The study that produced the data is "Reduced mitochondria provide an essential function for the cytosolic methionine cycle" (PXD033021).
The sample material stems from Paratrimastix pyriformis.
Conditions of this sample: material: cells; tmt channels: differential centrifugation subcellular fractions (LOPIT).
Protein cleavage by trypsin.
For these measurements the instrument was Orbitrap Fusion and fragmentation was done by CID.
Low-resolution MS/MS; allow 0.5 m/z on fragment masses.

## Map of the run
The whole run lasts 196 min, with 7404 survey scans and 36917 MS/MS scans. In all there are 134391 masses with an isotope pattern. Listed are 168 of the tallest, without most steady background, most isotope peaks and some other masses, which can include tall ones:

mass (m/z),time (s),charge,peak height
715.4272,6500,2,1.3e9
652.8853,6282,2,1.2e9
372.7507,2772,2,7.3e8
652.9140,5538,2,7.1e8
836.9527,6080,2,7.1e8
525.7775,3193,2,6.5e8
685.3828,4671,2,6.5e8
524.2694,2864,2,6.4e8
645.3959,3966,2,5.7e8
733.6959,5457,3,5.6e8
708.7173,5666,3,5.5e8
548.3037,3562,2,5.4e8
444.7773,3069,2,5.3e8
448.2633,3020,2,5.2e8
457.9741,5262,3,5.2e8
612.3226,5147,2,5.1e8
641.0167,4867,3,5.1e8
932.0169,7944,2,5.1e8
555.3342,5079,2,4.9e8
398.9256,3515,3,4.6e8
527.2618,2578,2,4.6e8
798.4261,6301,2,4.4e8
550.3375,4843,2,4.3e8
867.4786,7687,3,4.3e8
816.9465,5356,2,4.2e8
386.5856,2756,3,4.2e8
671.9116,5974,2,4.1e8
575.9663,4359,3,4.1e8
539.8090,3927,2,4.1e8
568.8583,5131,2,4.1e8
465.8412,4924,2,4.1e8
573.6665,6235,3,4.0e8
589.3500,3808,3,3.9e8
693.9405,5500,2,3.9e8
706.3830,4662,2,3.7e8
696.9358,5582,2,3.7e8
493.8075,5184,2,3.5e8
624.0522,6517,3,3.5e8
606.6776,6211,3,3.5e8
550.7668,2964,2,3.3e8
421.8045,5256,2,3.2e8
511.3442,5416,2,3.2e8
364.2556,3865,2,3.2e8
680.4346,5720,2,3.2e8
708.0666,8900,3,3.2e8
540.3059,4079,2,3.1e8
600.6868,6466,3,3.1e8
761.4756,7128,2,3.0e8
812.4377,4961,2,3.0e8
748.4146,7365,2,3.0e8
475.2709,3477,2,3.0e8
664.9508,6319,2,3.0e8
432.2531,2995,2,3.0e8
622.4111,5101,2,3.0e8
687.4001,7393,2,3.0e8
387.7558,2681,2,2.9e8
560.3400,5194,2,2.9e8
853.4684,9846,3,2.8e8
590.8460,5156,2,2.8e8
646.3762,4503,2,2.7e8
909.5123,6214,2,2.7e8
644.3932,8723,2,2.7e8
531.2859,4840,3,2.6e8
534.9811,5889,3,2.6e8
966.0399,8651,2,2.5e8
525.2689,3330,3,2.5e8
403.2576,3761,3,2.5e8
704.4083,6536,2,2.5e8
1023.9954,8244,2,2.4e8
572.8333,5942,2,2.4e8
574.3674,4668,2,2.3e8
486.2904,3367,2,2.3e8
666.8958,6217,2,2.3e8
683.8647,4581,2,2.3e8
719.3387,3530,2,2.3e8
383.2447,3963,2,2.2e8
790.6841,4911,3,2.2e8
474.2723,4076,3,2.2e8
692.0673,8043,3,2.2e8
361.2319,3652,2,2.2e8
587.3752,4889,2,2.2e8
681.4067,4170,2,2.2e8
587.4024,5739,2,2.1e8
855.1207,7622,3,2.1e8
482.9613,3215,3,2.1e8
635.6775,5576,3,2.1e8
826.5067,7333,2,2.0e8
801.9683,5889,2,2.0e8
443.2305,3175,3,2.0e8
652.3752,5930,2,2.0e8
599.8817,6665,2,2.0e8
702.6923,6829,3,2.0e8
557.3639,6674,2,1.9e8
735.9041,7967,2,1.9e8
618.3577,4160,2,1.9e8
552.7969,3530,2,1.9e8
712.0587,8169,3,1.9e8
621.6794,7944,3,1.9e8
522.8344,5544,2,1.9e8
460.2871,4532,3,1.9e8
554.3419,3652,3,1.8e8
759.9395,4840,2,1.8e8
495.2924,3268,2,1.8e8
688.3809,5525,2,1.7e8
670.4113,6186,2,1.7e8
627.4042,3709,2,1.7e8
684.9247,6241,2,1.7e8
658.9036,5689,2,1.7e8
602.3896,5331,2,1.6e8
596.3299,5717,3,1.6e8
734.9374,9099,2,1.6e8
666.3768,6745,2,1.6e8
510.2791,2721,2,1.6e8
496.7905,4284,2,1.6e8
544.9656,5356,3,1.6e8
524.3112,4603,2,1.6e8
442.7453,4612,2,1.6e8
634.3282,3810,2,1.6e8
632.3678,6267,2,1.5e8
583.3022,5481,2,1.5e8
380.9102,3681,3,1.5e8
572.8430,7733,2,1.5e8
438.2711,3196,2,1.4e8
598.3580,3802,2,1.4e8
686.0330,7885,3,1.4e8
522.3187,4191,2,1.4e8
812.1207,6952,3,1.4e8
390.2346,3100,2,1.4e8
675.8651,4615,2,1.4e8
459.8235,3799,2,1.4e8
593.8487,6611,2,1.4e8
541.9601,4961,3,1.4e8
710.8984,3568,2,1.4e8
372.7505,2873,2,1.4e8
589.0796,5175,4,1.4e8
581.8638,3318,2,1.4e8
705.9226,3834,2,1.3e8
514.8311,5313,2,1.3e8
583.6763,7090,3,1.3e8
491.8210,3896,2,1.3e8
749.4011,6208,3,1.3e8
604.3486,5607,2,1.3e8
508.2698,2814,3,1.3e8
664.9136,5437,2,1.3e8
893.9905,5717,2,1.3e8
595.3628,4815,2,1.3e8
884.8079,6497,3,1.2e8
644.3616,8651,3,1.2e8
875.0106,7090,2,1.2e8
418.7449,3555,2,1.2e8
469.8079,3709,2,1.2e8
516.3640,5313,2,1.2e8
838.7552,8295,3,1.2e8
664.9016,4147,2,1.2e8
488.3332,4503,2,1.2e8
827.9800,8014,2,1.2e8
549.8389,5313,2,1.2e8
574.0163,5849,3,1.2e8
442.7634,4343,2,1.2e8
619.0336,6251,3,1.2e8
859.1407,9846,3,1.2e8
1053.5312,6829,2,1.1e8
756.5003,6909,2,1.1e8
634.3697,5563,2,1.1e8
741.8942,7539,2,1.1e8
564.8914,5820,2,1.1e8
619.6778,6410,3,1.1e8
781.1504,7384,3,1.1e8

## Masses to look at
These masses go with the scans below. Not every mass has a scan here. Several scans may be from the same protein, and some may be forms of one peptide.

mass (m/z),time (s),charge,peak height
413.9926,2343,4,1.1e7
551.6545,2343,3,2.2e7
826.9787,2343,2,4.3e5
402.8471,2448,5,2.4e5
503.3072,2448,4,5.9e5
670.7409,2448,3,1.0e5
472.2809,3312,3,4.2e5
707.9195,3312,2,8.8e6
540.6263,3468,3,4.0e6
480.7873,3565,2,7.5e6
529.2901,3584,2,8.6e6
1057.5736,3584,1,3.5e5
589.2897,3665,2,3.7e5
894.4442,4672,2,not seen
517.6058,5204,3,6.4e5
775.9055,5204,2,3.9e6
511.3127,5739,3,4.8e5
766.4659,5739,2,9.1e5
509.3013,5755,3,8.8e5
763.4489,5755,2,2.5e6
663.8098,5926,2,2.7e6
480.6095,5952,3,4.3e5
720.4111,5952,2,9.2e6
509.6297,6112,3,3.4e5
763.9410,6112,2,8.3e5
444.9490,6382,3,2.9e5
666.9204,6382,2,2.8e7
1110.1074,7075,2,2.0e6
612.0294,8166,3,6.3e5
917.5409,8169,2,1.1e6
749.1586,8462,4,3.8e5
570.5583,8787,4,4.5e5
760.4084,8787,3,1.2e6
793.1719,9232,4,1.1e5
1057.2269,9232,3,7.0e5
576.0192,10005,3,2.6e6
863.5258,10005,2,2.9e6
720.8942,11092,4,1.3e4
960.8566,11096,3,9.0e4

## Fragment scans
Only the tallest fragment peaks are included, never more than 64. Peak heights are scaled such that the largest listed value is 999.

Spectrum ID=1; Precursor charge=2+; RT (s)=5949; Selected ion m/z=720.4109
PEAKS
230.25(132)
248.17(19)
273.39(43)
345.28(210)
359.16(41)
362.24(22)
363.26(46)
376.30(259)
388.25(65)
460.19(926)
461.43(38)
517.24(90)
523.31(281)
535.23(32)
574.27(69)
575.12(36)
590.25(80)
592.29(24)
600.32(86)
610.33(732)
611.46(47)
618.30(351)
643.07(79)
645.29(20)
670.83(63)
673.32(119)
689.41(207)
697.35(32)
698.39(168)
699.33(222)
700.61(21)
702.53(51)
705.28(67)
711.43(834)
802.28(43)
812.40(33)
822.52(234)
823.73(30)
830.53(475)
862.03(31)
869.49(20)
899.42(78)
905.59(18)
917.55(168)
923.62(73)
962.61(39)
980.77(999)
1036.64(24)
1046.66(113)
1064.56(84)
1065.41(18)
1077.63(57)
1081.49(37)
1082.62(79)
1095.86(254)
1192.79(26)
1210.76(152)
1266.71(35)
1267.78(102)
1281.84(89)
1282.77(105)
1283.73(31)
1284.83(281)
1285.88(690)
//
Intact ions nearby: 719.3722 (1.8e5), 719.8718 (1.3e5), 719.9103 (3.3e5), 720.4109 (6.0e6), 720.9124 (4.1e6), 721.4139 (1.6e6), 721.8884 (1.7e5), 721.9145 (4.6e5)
Identified fragments: b1 = 345.28 | y4(2+) = 362.24 | y1 = 376.30 | b2 = 460.19 | b3 = 517.24 | y2 = 523.31 | a4 = 590.25 | y3-H2O = 592.29 | b4-H2O = 600.32 | y3 = 610.33 | y3 iso1 = 611.46 | b4 = 618.30 | a5 = 689.41 | b5-H2O = 699.33 | precursor-H2O(2+) = 711.43 | b6-H2O = 812.40 | y5 = 822.52 | b6 = 830.53 | b7-H2O = 899.42 | y6-H2O = 905.59 | b7 = 917.55 | y6 = 923.62 | y7-H2O = 962.61 | y7 = 980.77 | a8 = 1036.64 | b8-H2O = 1046.66 | b8 = 1064.56 | b8 iso1 = 1065.41 | y8-H2O = 1077.63 | y8 = 1095.86
Peptide: [+229.1629]-DDGTVISFK[+229.1629]
Confidence: 99%
Other contenders: none

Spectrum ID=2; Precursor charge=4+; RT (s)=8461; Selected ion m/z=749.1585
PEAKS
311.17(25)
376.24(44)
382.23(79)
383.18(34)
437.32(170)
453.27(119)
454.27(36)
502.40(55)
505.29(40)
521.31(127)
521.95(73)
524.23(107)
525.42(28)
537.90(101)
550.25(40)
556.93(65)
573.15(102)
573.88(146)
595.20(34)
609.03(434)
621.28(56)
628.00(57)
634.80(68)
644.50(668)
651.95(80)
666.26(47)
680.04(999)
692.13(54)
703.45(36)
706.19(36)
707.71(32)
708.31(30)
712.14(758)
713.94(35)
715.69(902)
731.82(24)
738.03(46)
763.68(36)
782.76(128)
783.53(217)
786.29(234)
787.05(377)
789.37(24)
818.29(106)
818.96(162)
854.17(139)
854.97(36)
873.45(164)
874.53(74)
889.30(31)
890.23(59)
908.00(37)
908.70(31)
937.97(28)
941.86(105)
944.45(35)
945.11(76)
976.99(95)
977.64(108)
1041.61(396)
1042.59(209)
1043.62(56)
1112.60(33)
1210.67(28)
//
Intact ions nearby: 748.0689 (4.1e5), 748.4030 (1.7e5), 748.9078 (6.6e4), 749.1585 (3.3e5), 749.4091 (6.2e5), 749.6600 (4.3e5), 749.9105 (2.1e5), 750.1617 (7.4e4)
Identified fragments: y1 = 376.24 | b2-H2O = 382.23 | y6(2+) = 437.32 | y2 = 505.29 | y8(2+) = 521.31 | b9(2+) = 537.90 | b11(2+) = 609.03 | b12(2+) or b4-NH3 = 644.50 | b13(2+) = 680.04 | y13(2+) = 712.14 | b14(2+) = 715.69 | y15(2+) = 782.76 | b16(2+) = 786.29 | y16(2+) = 818.29 | y17(2+) = 854.17 | y6 = 873.45 | y6 iso1 = 874.53 | b20(2+) = 941.86 | y7 = 944.45 | b21(2+) = 976.99 | y8 = 1041.61 | y8 iso1 = 1042.59 | y9 = 1112.60
Peptide: [+229.1629]-GLNFEAAAAAAAAAAAPAAAAPAPAAEEK[+229.1629]
Confidence: 90%
Other contenders: none

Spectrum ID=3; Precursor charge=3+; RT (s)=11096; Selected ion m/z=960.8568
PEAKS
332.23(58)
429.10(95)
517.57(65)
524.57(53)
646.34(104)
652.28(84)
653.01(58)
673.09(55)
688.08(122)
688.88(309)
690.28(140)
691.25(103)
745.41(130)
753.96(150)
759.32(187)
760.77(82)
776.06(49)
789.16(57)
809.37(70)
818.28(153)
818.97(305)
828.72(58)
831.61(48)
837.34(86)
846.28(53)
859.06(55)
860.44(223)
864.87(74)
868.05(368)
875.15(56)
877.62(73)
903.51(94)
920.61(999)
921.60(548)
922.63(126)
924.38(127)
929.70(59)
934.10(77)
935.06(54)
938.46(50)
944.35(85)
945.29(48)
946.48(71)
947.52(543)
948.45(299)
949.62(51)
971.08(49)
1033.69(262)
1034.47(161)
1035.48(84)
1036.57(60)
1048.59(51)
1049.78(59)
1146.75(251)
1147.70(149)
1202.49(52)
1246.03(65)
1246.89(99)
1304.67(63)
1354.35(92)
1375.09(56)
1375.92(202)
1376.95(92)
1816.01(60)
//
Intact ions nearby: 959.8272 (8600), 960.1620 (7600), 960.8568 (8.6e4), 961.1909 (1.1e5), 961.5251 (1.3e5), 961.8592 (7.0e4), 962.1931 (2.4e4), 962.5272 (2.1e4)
Identified fragments: y9(2+) = 517.57 | b4 = 646.34 | y12(2+) = 688.08 | b5 = 759.32 | y14(2+) = 789.16 | b13-H2O(2+) = 809.37 | b13(2+) = 818.28 | b14-H2O(2+) = 859.06 | b6 = 860.44 | b14(2+) = 868.05 | y8-NH3 = 903.51 | y8 = 920.61 | y8 iso1 = 921.60 | b15(2+) = 924.38 | b7 = 947.52 | b7 iso1 = 948.45 | y9 = 1033.69 | y10 = 1146.75 | y10 iso1 = 1147.70 | b10 = 1304.67
Peptide: [+229.1629]-NSTNITSPMEAMEVILPTIAHLIR
Confidence: 90%
Other contenders: none

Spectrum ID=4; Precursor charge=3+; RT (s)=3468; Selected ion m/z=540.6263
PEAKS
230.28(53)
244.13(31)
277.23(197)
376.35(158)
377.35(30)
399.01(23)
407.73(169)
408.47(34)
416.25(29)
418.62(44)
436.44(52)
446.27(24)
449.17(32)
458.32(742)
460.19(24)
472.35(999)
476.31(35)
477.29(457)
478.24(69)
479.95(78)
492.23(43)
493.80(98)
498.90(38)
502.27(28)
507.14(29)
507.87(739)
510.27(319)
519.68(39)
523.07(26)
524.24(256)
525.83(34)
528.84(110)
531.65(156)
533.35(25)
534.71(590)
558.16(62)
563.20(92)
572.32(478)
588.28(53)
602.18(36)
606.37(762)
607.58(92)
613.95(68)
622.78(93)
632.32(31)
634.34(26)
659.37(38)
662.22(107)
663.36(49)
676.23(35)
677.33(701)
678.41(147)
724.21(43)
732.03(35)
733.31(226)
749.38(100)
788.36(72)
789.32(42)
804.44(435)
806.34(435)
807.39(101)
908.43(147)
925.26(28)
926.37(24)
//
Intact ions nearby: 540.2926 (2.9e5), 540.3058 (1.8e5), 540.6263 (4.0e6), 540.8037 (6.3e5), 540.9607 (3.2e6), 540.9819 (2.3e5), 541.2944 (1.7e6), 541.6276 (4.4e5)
Identified fragments: y1 = 376.35 | y1 iso1 = 377.35 | y5(2+) = 407.73 | b7(2+) = 472.35 | y2 = 477.29 | y2 iso1 = 478.24 | b2 = 492.23 | b8(2+) = 507.87 | precursor-H2O(3+) = 534.71 | b3 or b9-H2O(2+) = 563.20 | b9(2+) = 572.32 | y3-H2O = 588.28 | y3 = 606.37 | b10(2+) = 622.78 | a4 = 634.34 | y4-H2O = 659.37 | b4 = 662.22 | b4 iso1 = 663.36 | y4 = 677.33 | y4 iso1 = 678.41 | b5 = 749.38 | b6-H2O = 788.36 | b6-H2O iso1 = 789.32 | b6 = 806.34 | b6 iso1 = 807.39
Peptide: [+229.1629]-MMAVSGHAETK[+229.1629]
Confidence: 99%
Other contenders: none

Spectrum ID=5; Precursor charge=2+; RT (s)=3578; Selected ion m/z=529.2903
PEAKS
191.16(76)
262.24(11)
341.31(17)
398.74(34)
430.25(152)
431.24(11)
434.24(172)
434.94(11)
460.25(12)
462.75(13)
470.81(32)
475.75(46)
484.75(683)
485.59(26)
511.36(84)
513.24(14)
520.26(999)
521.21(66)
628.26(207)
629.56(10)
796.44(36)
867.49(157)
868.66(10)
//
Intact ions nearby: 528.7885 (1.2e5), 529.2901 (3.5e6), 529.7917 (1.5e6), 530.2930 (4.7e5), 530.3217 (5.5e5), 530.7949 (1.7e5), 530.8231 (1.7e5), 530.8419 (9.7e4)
Identified fragments: y2 = 191.16 | y3 = 262.24 | y5 = 430.25 | y5 iso1 = 431.24 | b2 = 460.25 | precursor-H2O(2+) = 520.26 | b4 = 628.26 | b6 = 796.44 | b7 = 867.49 | b7 iso1 = 868.66
Peptide: [+229.1629]-ETPAPAATA
Confidence: 99%
Other contenders: none

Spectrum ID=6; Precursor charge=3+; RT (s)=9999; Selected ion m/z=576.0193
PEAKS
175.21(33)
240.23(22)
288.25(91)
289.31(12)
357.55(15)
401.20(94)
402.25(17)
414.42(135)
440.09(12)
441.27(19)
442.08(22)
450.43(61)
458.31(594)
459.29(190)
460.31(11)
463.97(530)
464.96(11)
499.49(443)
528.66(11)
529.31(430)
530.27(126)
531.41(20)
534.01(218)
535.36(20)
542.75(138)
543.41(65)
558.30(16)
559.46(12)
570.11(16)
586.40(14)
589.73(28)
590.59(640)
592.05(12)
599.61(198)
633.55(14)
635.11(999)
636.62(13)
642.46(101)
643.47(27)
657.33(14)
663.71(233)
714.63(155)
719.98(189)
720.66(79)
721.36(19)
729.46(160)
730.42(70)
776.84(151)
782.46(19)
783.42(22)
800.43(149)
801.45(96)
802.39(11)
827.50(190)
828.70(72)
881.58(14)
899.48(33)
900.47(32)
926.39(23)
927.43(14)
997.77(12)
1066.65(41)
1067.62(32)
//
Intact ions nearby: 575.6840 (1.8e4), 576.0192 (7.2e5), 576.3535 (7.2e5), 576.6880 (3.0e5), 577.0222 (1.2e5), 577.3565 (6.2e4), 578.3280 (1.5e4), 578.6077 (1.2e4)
Identified fragments: y1 = 175.21 | y2 = 288.25 | y3 = 401.20 | y3 iso1 = 402.25 | b2 or b7(2+) = 414.42 | y9(2+) = 450.43 | y4 = 458.31 | y4 iso1 = 459.29 | b8(2+) = 463.97 | b9(2+) = 499.49 | y5 = 529.31 | y5 iso1 = 530.27 | b10-H2O(2+) = 534.01 | b10(2+) = 542.75 | b11-H2O(2+) = 590.59 | b11(2+) = 599.61 | b12(2+) = 635.11 | y6 = 642.46 | y6 iso1 = 643.47 | b13(2+) = 663.71 | b14(2+) = 719.98 | y7 = 729.46 | y7 iso1 = 730.42 | b15(2+) = 776.84 | y8-NH3 = 783.42 | y8 = 800.43 | y8 iso1 = 801.45 | b7 = 827.50 | y9 = 899.48 | b10-H2O = 1066.65 | b10-H2O iso1 = 1067.62
Peptide: [+229.1629]-ALGDAGLVASLAGLLR
Confidence: 99%
Other contenders: none

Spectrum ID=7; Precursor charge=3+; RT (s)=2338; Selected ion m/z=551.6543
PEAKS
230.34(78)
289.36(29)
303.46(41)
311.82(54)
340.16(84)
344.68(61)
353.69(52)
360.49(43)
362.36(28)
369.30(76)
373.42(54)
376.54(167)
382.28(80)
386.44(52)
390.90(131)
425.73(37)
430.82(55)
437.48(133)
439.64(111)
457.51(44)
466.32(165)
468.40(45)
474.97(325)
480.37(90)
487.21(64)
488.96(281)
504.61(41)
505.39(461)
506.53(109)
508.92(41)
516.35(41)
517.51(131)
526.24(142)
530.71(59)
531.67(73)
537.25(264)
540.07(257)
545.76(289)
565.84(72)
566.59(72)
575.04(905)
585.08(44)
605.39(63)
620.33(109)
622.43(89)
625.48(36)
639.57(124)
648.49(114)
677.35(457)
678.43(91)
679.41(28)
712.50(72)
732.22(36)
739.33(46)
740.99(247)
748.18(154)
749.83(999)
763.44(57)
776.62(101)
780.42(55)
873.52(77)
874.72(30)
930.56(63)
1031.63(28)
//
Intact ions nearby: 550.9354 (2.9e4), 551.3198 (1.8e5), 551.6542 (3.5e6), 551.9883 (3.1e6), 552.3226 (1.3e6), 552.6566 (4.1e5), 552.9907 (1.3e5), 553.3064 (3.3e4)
Identified fragments: y1 = 376.54 | b1 = 386.44 | b5(2+) = 390.90 | y6(2+) = 437.48 | b6(2+) = 439.64 | b2-NH3 = 468.40 | b7(2+) = 488.96 | y2 = 505.39 | y2 iso1 = 506.53 | y8(2+) = 516.35 | b8(2+) = 517.51 | precursor-H2O(3+) = 545.76 | b9(2+) = 575.04 | y9(2+) = 585.08 | b3-NH3 = 605.39 | y3 = 620.33 | b3 = 622.43 | b10(2+) = 639.57 | y4 = 677.35 | y4 iso1 = 678.43 | y5 = 776.62 | b5 = 780.42 | y6 = 873.52 | y7 = 930.56 | y8 = 1031.63
Peptide: [+229.1629]-RVHTGPVGDEK[+229.1629]
Confidence: 99%
Other contenders: none

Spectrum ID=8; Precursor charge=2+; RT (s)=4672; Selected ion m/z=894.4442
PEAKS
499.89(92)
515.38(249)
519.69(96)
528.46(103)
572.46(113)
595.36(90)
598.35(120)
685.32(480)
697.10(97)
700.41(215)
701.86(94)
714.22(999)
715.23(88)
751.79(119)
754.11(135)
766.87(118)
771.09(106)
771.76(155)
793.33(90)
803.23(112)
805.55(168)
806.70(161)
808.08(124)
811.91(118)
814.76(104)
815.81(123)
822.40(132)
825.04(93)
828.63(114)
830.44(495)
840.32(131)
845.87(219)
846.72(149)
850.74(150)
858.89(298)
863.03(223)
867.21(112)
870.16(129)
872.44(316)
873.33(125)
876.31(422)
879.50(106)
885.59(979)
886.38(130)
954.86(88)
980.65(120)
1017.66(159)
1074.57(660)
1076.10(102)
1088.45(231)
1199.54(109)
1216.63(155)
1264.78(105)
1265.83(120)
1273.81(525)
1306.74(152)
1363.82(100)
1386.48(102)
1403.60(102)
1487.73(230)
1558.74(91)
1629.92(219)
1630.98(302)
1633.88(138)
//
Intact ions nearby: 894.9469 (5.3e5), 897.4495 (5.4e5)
Identified fragments: b3 = 515.38 | b4 = 572.46 | b5 = 700.41 | y6 = 714.22 | y6 iso1 = 715.23 | b6 = 771.76 | precursor-H2O(2+) = 885.59 | y9 = 1017.66 | b9 = 1074.57 | y10 = 1088.45 | y11-NH3 = 1199.54 | y11 = 1216.63 | y12 = 1273.81 | b11 = 1306.74 | b12 = 1363.82 | y14 = 1487.73
Peptide: [+229.1629]-ATLGQASTDMTGSYR
Confidence: 99%
Other contenders: none

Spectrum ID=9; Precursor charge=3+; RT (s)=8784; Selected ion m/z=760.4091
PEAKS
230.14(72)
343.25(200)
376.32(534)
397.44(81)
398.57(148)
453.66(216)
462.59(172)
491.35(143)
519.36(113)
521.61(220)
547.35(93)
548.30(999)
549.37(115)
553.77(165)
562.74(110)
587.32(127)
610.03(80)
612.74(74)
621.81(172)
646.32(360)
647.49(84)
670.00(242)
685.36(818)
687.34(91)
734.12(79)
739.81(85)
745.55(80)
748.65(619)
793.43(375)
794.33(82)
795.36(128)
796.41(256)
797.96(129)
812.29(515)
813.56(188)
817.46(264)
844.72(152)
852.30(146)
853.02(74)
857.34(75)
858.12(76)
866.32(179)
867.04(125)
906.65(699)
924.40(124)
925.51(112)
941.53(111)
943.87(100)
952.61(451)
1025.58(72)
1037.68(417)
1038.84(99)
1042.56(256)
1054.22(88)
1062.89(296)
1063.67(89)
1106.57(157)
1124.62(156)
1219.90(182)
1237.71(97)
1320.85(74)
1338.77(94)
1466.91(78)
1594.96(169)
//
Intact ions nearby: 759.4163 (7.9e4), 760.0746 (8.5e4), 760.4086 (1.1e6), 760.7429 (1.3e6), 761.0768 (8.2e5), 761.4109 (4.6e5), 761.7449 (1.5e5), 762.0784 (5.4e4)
Identified fragments: y4(2+) = 343.25 | y1 = 376.32 | b5(2+) = 397.44 | y2 = 491.35 | y3 = 548.30 | y3 iso1 = 549.37 | b8-H2O(2+) = 553.77 | b8(2+) = 562.74 | y9-H2O(2+) = 612.74 | y9(2+) = 621.81 | b4 = 646.32 | b4 iso1 = 647.49 | b10(2+) = 670.00 | y4 = 685.36 | y10(2+) = 687.34 | b11(2+) = 734.12 | b5 = 793.43 | b5 iso1 = 794.33 | y5-H2O = 795.36 | y5-NH3 = 796.41 | b12(2+) = 797.96 | y5 = 813.56 | y12(2+) = 817.46 | b13-H2O(2+) = 857.34 | b6 = 906.65 | y6 = 941.53 | b15(2+) = 952.61 | y7-NH3 = 1025.58 | b7 = 1037.68 | b7 iso1 = 1038.84 | y7 = 1042.56 | b8-H2O = 1106.57 | b8 = 1124.62 | b9 = 1237.71 | b10-H2O = 1320.85 | b10 = 1338.77 | b11 = 1466.91 | b12 = 1594.96
Peptide: [+229.1629]-SLTDFLMSLTQQHGDK[+229.1629]
Confidence: 99%
Other contenders: none

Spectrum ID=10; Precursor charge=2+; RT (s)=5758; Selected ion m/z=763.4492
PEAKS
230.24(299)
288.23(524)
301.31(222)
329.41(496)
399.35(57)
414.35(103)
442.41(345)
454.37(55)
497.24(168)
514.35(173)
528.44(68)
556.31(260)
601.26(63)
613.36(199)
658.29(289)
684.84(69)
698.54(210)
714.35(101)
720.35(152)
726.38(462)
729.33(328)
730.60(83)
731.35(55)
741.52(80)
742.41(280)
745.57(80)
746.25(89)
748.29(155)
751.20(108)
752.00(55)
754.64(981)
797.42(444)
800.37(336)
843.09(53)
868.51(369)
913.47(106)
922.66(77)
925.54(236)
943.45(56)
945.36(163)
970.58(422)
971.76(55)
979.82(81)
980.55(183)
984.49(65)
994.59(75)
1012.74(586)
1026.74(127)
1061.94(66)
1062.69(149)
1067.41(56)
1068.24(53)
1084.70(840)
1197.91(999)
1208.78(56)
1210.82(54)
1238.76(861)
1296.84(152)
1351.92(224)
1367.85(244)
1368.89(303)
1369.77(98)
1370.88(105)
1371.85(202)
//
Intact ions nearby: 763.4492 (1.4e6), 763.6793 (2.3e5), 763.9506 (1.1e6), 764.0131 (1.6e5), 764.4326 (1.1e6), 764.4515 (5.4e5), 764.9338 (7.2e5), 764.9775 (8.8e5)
Identified fragments: y2 = 288.23 | a1 = 301.31 | b1 = 329.41 | y3-H2O = 399.35 | a2 = 414.35 | b2 = 442.41 | y4-NH3 = 497.24 | y4 = 514.35 | a3 = 528.44 | b3 = 556.31 | y5 = 601.26 | b4 = 613.36 | y6 = 658.29 | a5 = 698.54 | b5 = 726.38 | y7 = 729.33 | precursor-H2O(2+) = 754.64 | b6 = 797.42 | y8 = 800.37 | b7 = 868.51 | y9 = 913.47 | b8 = 925.54 | y10 = 970.58 | y10 iso1 = 971.76 | a9 = 984.49 | b9-H2O = 994.59 | b9 = 1012.74 | y11 = 1084.70 | y12 = 1197.91 | a11 = 1210.82 | b11 = 1238.76 | b12 = 1351.92
Peptide: [+229.1629]-VINGLAAGSPEIR
Confidence: 99%
Other contenders: none

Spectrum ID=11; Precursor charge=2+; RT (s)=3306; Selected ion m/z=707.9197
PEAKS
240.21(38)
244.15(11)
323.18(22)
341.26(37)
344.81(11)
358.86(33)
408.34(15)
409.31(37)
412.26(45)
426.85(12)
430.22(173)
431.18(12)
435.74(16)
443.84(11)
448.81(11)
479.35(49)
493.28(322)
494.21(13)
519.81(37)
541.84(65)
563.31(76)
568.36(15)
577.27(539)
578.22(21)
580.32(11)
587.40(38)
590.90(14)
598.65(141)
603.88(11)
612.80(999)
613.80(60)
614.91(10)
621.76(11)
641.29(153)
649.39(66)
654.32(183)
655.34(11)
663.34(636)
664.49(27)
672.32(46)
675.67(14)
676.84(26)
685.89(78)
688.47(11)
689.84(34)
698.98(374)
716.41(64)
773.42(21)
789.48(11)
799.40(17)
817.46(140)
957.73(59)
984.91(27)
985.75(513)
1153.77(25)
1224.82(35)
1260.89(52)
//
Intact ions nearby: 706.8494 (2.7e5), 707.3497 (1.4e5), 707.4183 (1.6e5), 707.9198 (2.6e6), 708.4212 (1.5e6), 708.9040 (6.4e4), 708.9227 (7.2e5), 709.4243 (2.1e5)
Compared with scan 5, this peptide measures about 357.26 Da heavier. Shared peaks include scan 5's y5. Shifted by that mass: scan 5's b2 to 817.46 (b3 here), b4 to 985.75 (b5 here), b6 to 1153.77 (b7 here), b7 to 1224.82 (b8 here).
Identified fragments: y5-H2O = 412.26 | y5 = 430.22 | y5 iso1 = 431.18 | b5(2+) = 493.28 | b6(2+) = 541.84 | b7(2+) = 577.27 | y7-H2O = 580.32 | b1 = 587.40 | b8(2+) = 612.80 | b9-H2O(2+) = 654.32 | b9(2+) = 663.34 | a2 = 688.47 | precursor-H2O(2+) = 698.98 | b2 = 716.41 | a3 = 789.48 | b3 = 817.46 | b5 = 985.75 | b7 = 1153.77 | b8 = 1224.82
Peptide: [+229.1629]-K[+229.1629]ETPAPAATA
Confidence: 99%
Other contenders: none

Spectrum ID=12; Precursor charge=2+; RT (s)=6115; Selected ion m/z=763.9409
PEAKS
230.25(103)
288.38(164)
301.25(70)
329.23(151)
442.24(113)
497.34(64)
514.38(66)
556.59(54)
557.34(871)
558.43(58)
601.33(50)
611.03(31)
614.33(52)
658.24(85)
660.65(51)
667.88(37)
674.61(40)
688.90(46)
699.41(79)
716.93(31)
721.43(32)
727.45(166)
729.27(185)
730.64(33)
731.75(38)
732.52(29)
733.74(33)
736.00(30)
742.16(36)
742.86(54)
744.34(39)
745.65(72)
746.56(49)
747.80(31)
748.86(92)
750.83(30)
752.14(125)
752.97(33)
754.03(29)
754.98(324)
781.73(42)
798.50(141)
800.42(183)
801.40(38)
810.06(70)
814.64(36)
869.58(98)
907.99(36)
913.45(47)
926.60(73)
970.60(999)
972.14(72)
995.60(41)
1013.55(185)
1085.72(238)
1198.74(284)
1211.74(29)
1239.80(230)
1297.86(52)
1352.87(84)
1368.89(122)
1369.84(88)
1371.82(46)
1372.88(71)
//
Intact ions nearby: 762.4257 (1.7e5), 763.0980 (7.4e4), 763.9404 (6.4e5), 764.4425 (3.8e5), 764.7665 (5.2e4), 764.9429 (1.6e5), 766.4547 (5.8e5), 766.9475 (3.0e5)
Compared with scan 10, the neutral mass is about 0.98 Da heavier. The peaks in common include that scan's y2, y4, y5, y6, y7, y8, y9 and y10.
Identified fragments: y2 = 288.38 | a1 = 301.25 | b1 = 329.23 | b2 = 442.24 | y4-NH3 = 497.34 | y4 = 514.38 | b3 = 557.34 | b3 iso1 = 558.43 | y5 = 601.33 | b4 = 614.33 | y6 = 658.24 | a5 = 699.41 | b5 = 727.45 | y7 = 729.27 | precursor-H2O(2+) = 754.98 | b6 = 798.50 | y8 = 800.42 | y8 iso1 = 801.40 | b7 = 869.58 | y9 = 913.45 | b8 = 926.60 | y10 = 970.60 | b9-H2O = 995.60 | b9 = 1013.55 | y11 = 1085.72 | y12 = 1198.74 | a11 = 1211.74 | b11 = 1239.80 | b12 = 1352.87
Peptide: [+229.1629]-VIN[+0.9840]GLAAGSPEIR
Confidence: 99%
Other contenders: none

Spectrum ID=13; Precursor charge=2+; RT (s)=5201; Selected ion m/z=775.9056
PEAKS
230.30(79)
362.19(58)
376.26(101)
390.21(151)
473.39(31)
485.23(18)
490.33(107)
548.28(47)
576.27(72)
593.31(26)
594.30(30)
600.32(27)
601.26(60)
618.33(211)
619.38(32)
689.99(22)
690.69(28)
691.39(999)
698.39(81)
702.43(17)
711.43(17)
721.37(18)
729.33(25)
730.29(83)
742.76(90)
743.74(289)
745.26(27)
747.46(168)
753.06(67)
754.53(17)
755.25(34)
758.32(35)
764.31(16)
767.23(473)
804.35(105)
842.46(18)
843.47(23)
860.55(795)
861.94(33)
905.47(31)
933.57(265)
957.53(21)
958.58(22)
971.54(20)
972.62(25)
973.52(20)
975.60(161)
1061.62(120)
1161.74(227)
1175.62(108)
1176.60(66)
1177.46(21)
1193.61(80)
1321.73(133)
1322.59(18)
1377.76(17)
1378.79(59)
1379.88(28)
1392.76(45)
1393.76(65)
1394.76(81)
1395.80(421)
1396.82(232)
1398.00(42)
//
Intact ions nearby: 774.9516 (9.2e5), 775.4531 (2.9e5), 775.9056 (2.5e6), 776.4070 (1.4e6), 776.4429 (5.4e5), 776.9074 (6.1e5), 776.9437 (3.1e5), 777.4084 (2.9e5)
Identified fragments: a1 = 362.19 | y1 = 376.26 | b1 = 390.21 | y2-NH3 = 473.39 | y2 = 490.33 | a2 = 548.28 | b2 = 576.27 | y3-H2O = 600.32 | y3 = 618.33 | y3 iso1 = 619.38 | b3 = 691.39 | y4 = 747.46 | precursor-H2O(2+) = 767.23 | b4 = 804.35 | y5-NH3 = 843.47 | y5 = 860.55 | a5 = 905.47 | b5 = 933.57 | y6-H2O = 957.53 | y6-NH3 = 958.58 | y6 = 975.60 | b6 = 1061.62 | y7 = 1161.74 | b7 = 1175.62 | b7 iso1 = 1176.60
Peptide: [+229.1629]-C[+57.0215]WDLEQNK[+229.1629]
Confidence: 99%
Other contenders: none

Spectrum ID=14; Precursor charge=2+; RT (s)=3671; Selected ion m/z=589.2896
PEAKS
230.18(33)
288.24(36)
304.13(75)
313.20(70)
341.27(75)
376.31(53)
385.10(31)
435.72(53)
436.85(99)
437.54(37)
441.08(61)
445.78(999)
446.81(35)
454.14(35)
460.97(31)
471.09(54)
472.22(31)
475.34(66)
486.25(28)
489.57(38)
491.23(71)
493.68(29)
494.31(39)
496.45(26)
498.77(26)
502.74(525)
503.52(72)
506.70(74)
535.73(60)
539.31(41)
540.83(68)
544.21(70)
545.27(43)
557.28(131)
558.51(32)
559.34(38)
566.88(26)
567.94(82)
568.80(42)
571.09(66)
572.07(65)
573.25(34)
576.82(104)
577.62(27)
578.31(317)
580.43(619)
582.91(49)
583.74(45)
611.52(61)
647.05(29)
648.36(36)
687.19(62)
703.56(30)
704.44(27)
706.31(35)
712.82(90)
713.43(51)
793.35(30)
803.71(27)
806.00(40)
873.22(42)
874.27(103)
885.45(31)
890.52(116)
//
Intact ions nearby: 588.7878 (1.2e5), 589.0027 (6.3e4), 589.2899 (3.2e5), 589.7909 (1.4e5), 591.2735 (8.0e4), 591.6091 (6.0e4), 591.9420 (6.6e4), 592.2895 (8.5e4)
Identified fragments: y1 = 376.31 | b3 = 385.10 | y6-H2O(2+) = 436.85 | y6(2+) = 445.78 | b4-H2O = 454.14 | y2 = 491.23 | y7(2+) = 502.74 | y3 = 578.31 | precursor-H2O(2+) = 580.43 | b6 = 687.19 | y4 = 706.31 | y5 = 793.35 | y6 = 890.52
Peptide: [+42.0106]-MNPSQSDK[+229.1629]
Confidence: 99%
Other contenders: none

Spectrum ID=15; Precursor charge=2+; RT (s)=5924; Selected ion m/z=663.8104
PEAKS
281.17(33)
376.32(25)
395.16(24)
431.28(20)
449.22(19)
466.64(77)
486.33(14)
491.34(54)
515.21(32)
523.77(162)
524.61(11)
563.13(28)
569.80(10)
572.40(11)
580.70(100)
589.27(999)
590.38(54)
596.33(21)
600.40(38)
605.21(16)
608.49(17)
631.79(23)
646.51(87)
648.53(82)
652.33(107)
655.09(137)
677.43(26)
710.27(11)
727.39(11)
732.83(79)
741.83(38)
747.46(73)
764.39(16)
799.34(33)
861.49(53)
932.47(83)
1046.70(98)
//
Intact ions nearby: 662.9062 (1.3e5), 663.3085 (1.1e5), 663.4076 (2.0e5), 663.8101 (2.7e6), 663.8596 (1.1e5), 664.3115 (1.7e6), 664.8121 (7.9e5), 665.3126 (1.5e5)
Identified fragments: y2 = 281.17 | y3 = 395.16 | b3 = 486.33 | y5-NH3 = 563.13 | b4 = 600.40 | precursor-H2O(2+) = 655.09 | b5 = 747.46 | b6 = 861.49 | b7 = 932.47 | b8 = 1046.70
Peptide: [+229.1629]-ANANFNANMM
Confidence: 99%
Other contenders: none

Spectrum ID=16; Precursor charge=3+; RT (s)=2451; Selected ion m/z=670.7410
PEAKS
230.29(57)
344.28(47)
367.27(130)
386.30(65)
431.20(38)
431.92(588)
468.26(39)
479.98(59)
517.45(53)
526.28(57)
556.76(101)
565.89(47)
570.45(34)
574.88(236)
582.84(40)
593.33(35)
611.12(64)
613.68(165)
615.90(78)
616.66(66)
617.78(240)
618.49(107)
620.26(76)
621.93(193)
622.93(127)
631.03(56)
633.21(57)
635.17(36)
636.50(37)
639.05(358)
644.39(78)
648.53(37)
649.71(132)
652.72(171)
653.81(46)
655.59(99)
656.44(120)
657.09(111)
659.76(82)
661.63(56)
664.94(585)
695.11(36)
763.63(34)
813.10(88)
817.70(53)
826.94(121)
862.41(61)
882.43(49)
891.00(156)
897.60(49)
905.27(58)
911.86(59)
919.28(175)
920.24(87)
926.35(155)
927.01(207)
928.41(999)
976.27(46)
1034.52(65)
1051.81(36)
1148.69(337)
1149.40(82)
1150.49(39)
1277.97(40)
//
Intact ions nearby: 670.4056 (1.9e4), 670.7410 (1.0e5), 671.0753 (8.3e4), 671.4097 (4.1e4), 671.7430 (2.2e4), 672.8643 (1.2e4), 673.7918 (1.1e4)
Compared with scan 7, the neutral mass is about 357.26 Da heavier. Recurring here: scan 7's b1, b8(2+) and b9(2+). Shifted by that mass, divided by the ion's charge: scan 7's y2 to 862.41 (y3 here), y4 to 1034.52 (y5 here), y6(2+) to 615.90 (y7(2+) here), y8(2+) to 695.11 (y9(2+) here).
Identified fragments: y2(2+) = 367.27 | b1 = 386.30 | y3(2+) = 431.92 | b2-NH3 = 468.26 | b8(2+) = 517.45 | b9(2+) = 574.88 | y7(2+) = 615.90 | b10(2+) = 639.05 | y8(2+) = 644.39 | precursor-H2O(3+) = 664.94 | y9(2+) = 695.11 | y11(2+) = 813.10 | y3 = 862.41 | y5 = 1034.52 | b9 = 1148.69
Peptide: [+229.1629]-RVHTGPVGDEK[+229.1629]K[+229.1629]
Confidence: 99%
Other contenders: none

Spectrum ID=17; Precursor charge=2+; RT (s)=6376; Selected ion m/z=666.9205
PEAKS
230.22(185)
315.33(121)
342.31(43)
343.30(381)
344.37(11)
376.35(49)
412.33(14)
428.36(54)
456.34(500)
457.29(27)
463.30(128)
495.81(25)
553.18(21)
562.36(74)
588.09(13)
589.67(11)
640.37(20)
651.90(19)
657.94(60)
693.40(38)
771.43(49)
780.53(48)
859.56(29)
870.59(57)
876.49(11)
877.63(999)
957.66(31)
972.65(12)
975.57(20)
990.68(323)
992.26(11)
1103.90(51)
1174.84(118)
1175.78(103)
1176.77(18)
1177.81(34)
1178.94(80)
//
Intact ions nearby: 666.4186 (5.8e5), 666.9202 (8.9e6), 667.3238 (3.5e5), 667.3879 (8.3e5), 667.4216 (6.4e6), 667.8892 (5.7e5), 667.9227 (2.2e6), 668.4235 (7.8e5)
Identified fragments: a1 = 315.33 | b1 = 343.30 | y1 = 376.35 | a2 = 428.36 | b2 = 456.34 | b2 iso1 = 457.29 | y2 = 463.30 | y7(2+) = 495.81 | y3 = 562.36 | b4 = 640.37 | precursor-H2O(2+) = 657.94 | y4 = 693.40 | b5 = 771.43 | y5 = 780.53 | y6-H2O = 859.56 | b6 = 870.59 | y6 = 877.63 | b7 = 957.66 | y7-H2O = 972.65 | y7 = 990.68
Peptide: [+229.1629]-ILPSMVSK[+229.1629]
Confidence: 99%
Other contenders: none

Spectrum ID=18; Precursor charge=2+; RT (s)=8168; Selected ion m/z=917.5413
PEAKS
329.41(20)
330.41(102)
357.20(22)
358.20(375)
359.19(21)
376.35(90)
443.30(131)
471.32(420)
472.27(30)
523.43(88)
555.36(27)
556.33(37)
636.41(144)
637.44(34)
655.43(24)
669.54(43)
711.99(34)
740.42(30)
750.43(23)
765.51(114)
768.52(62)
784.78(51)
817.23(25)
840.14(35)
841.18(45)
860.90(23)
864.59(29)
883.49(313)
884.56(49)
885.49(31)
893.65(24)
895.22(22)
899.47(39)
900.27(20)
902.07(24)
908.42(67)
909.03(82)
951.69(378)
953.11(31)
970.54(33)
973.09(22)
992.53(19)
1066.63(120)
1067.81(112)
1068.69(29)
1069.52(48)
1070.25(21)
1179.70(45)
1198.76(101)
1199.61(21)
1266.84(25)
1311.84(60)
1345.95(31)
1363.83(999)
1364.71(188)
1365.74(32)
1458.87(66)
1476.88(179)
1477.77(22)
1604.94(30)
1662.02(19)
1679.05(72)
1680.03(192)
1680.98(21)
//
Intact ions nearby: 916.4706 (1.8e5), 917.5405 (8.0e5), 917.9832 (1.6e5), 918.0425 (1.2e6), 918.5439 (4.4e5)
Identified fragments: a1 = 330.41 | b1 = 358.20 | y1 = 376.35 | a2 = 443.30 | b2 = 471.32 | b2 iso1 = 472.27 | y2 = 523.43 | y3 = 636.41 | b4 = 655.43 | b5-H2O = 750.43 | y4 = 765.51 | b5 = 768.52 | y5 = 864.59 | b6 = 883.49 | b6 iso1 = 884.56 | y6 = 951.69 | b7 = 970.54 | y7 = 1066.63 | b8 = 1069.52 | y8 = 1179.70 | b9 = 1198.76 | b9 iso1 = 1199.61 | y9 = 1266.84 | b10 = 1311.84 | y10 = 1363.83 | y10 iso1 = 1364.71 | y11 = 1476.88 | y11 iso1 = 1477.77
Peptide: [+229.1629]-QIPSIDSVELFK[+229.1629]
Confidence: 99%
Other contenders: none

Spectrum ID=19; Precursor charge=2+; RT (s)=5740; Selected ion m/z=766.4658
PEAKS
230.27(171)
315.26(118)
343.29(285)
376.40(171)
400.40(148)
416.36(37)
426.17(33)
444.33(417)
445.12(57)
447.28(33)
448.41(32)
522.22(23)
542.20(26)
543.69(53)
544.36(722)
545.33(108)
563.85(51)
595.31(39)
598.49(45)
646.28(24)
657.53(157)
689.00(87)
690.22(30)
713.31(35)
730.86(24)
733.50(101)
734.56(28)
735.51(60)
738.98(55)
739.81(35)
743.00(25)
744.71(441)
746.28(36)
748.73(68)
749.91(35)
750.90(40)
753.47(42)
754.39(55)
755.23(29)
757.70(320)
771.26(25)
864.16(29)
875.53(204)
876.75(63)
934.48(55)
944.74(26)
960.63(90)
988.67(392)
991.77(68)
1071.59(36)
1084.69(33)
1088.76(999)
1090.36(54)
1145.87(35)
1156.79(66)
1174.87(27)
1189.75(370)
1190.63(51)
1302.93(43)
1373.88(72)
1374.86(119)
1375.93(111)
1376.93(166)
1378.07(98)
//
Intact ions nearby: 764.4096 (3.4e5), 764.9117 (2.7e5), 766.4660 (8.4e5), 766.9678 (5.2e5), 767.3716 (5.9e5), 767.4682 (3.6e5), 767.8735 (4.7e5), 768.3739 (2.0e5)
Identified fragments: a1 = 315.26 | b1 = 343.29 | y1 = 376.40 | a2 = 416.36 | b2 = 444.33 | y2 = 447.28 | y3 = 544.36 | y3 iso1 = 545.33 | b4 = 598.49 | y4 = 657.53 | a5 = 733.50 | precursor-H2O(2+) = 757.70 | b6 = 875.53 | a7 = 960.63 | b7 = 988.67 | y7 = 991.77 | y8-NH3 = 1071.59 | y8 = 1088.76 | b9 = 1156.79 | y9 = 1189.75 | y9 iso1 = 1190.63
Peptide: [+229.1629]-ITPGYNLPAK[+229.1629]
Confidence: 99%
Other contenders: none

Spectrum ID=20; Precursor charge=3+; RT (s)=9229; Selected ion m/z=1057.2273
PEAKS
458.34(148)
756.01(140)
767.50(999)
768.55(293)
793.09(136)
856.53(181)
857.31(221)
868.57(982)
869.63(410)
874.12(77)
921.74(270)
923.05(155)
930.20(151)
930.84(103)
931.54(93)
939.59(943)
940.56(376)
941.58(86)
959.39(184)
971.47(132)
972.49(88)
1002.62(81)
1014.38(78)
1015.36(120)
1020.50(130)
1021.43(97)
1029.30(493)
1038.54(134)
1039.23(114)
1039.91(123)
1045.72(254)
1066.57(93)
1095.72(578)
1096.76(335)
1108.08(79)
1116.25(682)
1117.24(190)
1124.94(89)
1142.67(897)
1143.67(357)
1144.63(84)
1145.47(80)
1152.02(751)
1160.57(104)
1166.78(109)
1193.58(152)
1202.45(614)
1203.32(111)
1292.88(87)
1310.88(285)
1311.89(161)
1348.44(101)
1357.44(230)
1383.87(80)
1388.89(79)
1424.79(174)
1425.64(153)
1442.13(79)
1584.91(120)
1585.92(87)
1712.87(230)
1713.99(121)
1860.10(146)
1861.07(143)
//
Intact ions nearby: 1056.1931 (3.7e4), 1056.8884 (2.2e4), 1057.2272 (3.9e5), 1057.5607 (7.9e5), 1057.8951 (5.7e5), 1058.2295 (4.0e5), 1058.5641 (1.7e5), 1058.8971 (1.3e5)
Identified fragments: y4 = 458.34 | y16-H2O(2+) = 756.01 | y7 = 767.50 | y7 iso1 = 768.55 | b6 = 856.53 | b15(2+) = 857.31 | y8 = 868.57 | y8 iso1 = 869.63 | y19(2+) or b16(2+) = 930.84 | y9 = 939.59 | y9 iso1 = 940.56 | b17(2+) = 959.39 | b7 = 971.47 | b7 iso1 = 972.49 | b18(2+) = 1002.62 | y21(2+) = 1014.38 | b19-H2O(2+) = 1029.30 | b20(2+) = 1066.57 | y11 = 1095.72 | y11 iso1 = 1096.76 | b21(2+) = 1116.25 | b9 = 1142.67 | b9 iso1 = 1143.67 | b22(2+) = 1152.02 | y12 = 1166.78 | b23(2+) = 1202.45 | y14 = 1310.88 | y14 iso1 = 1311.89 | b12 = 1424.79 | b12 iso1 = 1425.64 | b28(2+) = 1442.13 | b13 = 1584.91 | b15 = 1712.87 | b15 iso1 = 1713.99 | y19 = 1860.10 | y19 iso1 = 1861.07
Peptide: [+229.1629]-AINNLTDGNPANC[+57.0215]GAFGSAGVATPLVGLLR
Confidence: 99%
Other contenders: none

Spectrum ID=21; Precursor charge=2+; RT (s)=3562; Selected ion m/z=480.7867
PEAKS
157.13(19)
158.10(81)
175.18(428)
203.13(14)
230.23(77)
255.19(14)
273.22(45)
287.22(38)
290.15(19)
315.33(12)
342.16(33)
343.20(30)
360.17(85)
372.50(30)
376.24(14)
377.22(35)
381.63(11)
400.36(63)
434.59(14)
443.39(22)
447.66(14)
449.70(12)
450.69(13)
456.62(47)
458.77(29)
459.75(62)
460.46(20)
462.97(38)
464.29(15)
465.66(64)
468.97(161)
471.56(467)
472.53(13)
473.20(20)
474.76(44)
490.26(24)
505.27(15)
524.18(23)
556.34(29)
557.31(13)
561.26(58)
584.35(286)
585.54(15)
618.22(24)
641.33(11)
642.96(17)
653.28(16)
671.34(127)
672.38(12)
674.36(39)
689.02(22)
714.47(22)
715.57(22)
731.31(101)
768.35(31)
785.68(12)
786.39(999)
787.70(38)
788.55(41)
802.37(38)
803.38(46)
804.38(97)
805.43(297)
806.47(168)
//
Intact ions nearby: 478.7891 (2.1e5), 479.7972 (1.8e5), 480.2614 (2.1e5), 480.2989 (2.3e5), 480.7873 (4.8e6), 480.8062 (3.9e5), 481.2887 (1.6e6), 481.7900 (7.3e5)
Identified fragments: y1-NH3 = 158.10 | y1 = 175.18 | b1 = 287.22 | y3-NH3 = 360.17 | y3 = 377.22 | b2 = 400.36 | a3 = 443.39 | precursor-H2O(2+) = 471.56 | y4 = 490.26 | a4 = 556.34 | y5 = 561.26 | b4 = 584.35 | b4 iso1 = 585.54 | b5 = 671.34 | b5 iso1 = 672.38 | y6 = 674.36 | b6-H2O = 768.35 | b6 = 786.39
Peptide: [+229.1629]-GLAISDR
Confidence: 99%
Other contenders: none

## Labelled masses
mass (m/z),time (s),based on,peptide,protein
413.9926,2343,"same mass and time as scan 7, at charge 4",[+229.1629]-RVHTGPVGDEK[+229.1629],Nascent polypeptide-associated complex subunit beta (A0ABQ8U6W8)
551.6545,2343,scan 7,[+229.1629]-RVHTGPVGDEK[+229.1629],Nascent polypeptide-associated complex subunit beta (A0ABQ8U6W8)
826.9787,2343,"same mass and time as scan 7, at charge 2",[+229.1629]-RVHTGPVGDEK[+229.1629],Nascent polypeptide-associated complex subunit beta (A0ABQ8U6W8)
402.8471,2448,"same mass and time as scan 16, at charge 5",[+229.1629]-RVHTGPVGDEK[+229.1629]K[+229.1629],Nascent polypeptide-associated complex subunit beta (A0ABQ8U6W8)
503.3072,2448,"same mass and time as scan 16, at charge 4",[+229.1629]-RVHTGPVGDEK[+229.1629]K[+229.1629],Nascent polypeptide-associated complex subunit beta (A0ABQ8U6W8)
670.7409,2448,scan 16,[+229.1629]-RVHTGPVGDEK[+229.1629]K[+229.1629],Nascent polypeptide-associated complex subunit beta (A0ABQ8U6W8)
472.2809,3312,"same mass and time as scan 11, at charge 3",[+229.1629]-K[+229.1629]ETPAPAATA,Nascent polypeptide-associated complex subunit beta (A0ABQ8U6W8)
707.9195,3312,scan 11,[+229.1629]-K[+229.1629]ETPAPAATA,Nascent polypeptide-associated complex subunit beta (A0ABQ8U6W8)
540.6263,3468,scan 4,[+229.1629]-MMAVSGHAETK[+229.1629],Nascent polypeptide-associated complex subunit beta (A0ABQ8U6W8)
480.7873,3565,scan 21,[+229.1629]-GLAISDR,Pre-mRNA-splicing factor prp5 (A0ABQ8UP91)
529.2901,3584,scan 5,[+229.1629]-ETPAPAATA,Nascent polypeptide-associated complex subunit beta (A0ABQ8U6W8)
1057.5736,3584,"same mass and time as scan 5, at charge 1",[+229.1629]-ETPAPAATA,Nascent polypeptide-associated complex subunit beta (A0ABQ8U6W8)
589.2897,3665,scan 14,[+42.0106]-MNPSQSDK[+229.1629],Nascent polypeptide-associated complex subunit beta (A0ABQ8U6W8)
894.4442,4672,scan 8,[+229.1629]-ATLGQASTDMTGSYR,Dolichol-phosphate mannosyltransferase subunit 1 (A0ABQ8UKS7)
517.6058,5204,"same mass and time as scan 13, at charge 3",[+229.1629]-C[+57.0215]WDLEQNK[+229.1629],Pre-mRNA-splicing factor prp5 (A0ABQ8UP91)
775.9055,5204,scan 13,[+229.1629]-C[+57.0215]WDLEQNK[+229.1629],Pre-mRNA-splicing factor prp5 (A0ABQ8UP91)
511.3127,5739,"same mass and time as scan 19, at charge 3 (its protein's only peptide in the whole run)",[+229.1629]-ITPGYNLPAK[+229.1629],Macro domain-containing protein (A0ABQ8UR79) (rests on one peptide)
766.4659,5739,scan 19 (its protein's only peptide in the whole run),[+229.1629]-ITPGYNLPAK[+229.1629],Macro domain-containing protein (A0ABQ8UR79) (rests on one peptide)
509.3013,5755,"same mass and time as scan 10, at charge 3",[+229.1629]-VINGLAAGSPEIR,Uncharacterized protein (A0ABQ8UDK3)
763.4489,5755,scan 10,[+229.1629]-VINGLAAGSPEIR,Uncharacterized protein (A0ABQ8UDK3)
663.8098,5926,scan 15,[+229.1629]-ANANFNANMM,Nascent polypeptide-associated complex subunit beta (A0ABQ8U6W8)
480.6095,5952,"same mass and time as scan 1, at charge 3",[+229.1629]-DDGTVISFK[+229.1629],Nascent polypeptide-associated complex subunit beta (A0ABQ8U6W8)
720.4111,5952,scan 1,[+229.1629]-DDGTVISFK[+229.1629],Nascent polypeptide-associated complex subunit beta (A0ABQ8U6W8)
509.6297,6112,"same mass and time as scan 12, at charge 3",[+229.1629]-VIN[+0.9840]GLAAGSPEIR,Uncharacterized protein (A0ABQ8UDK3)
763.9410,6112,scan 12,[+229.1629]-VIN[+0.9840]GLAAGSPEIR,Uncharacterized protein (A0ABQ8UDK3)
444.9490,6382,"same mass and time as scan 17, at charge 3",[+229.1629]-ILPSMVSK[+229.1629],Dolichol-phosphate mannosyltransferase subunit 1 (A0ABQ8UKS7)
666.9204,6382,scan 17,[+229.1629]-ILPSMVSK[+229.1629],Dolichol-phosphate mannosyltransferase subunit 1 (A0ABQ8UKS7)
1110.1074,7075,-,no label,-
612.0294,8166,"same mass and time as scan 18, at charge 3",[+229.1629]-QIPSIDSVELFK[+229.1629],Nascent polypeptide-associated complex subunit beta (A0ABQ8U6W8)
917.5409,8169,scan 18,[+229.1629]-QIPSIDSVELFK[+229.1629],Nascent polypeptide-associated complex subunit beta (A0ABQ8U6W8)
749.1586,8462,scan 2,[+229.1629]-GLNFEAAAAAAAAAAAPAAAAPAPAAEEK[+229.1629],Nascent polypeptide-associated complex subunit beta (A0ABQ8U6W8)
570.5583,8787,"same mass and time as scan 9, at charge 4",[+229.1629]-SLTDFLMSLTQQHGDK[+229.1629],Nascent polypeptide-associated complex subunit beta (A0ABQ8U6W8)
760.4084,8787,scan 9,[+229.1629]-SLTDFLMSLTQQHGDK[+229.1629],Nascent polypeptide-associated complex subunit beta (A0ABQ8U6W8)
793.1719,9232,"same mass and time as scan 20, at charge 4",[+229.1629]-AINNLTDGNPANC[+57.0215]GAFGSAGVATPLVGLLR,Uncharacterized protein (A0ABQ8UDK3)
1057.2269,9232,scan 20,[+229.1629]-AINNLTDGNPANC[+57.0215]GAFGSAGVATPLVGLLR,Uncharacterized protein (A0ABQ8UDK3)
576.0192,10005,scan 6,[+229.1629]-ALGDAGLVASLAGLLR,Uncharacterized protein (A0ABQ8UDK3)
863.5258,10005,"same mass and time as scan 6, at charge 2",[+229.1629]-ALGDAGLVASLAGLLR,Uncharacterized protein (A0ABQ8UDK3)
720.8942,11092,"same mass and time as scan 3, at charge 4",[+229.1629]-NSTNITSPMEAMEVILPTIAHLIR,Uncharacterized protein (A0ABQ8UDK3)
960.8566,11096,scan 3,[+229.1629]-NSTNITSPMEAMEVILPTIAHLIR,Uncharacterized protein (A0ABQ8UDK3)

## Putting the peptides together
- Scans 1, 2, 4, 5, 7, 9, 11, 14, 15, 16 and 18: 11 peptides of Nascent polypeptide-associated complex subunit beta (PAPYR_10044, A0ABQ8U6W8). These scans cover residues 1-8, 33-44, 56-76, 80-114 and 126-164 of its 164 residues.
- Scans 3, 6, 10, 12 and 20: 4 peptides of Uncharacterized protein (PAPYR_9225, A0ABQ8UDK3). These scans cover residues 306-335, 368-407 and 690-702 of its 747 residues.
- Scans 8 and 17: 2 peptides of Dolichol-phosphate mannosyltransferase subunit 1 (PAPYR_4204, A0ABQ8UKS7). These scans cover residues 151-165 and 175-182 of its 251 residues.
- Scans 13 and 21: 2 peptides of Pre-mRNA-splicing factor prp5 (PAPYR_3289, A0ABQ8UP91). These scans cover residues 193-199 and 214-221 of its 456 residues.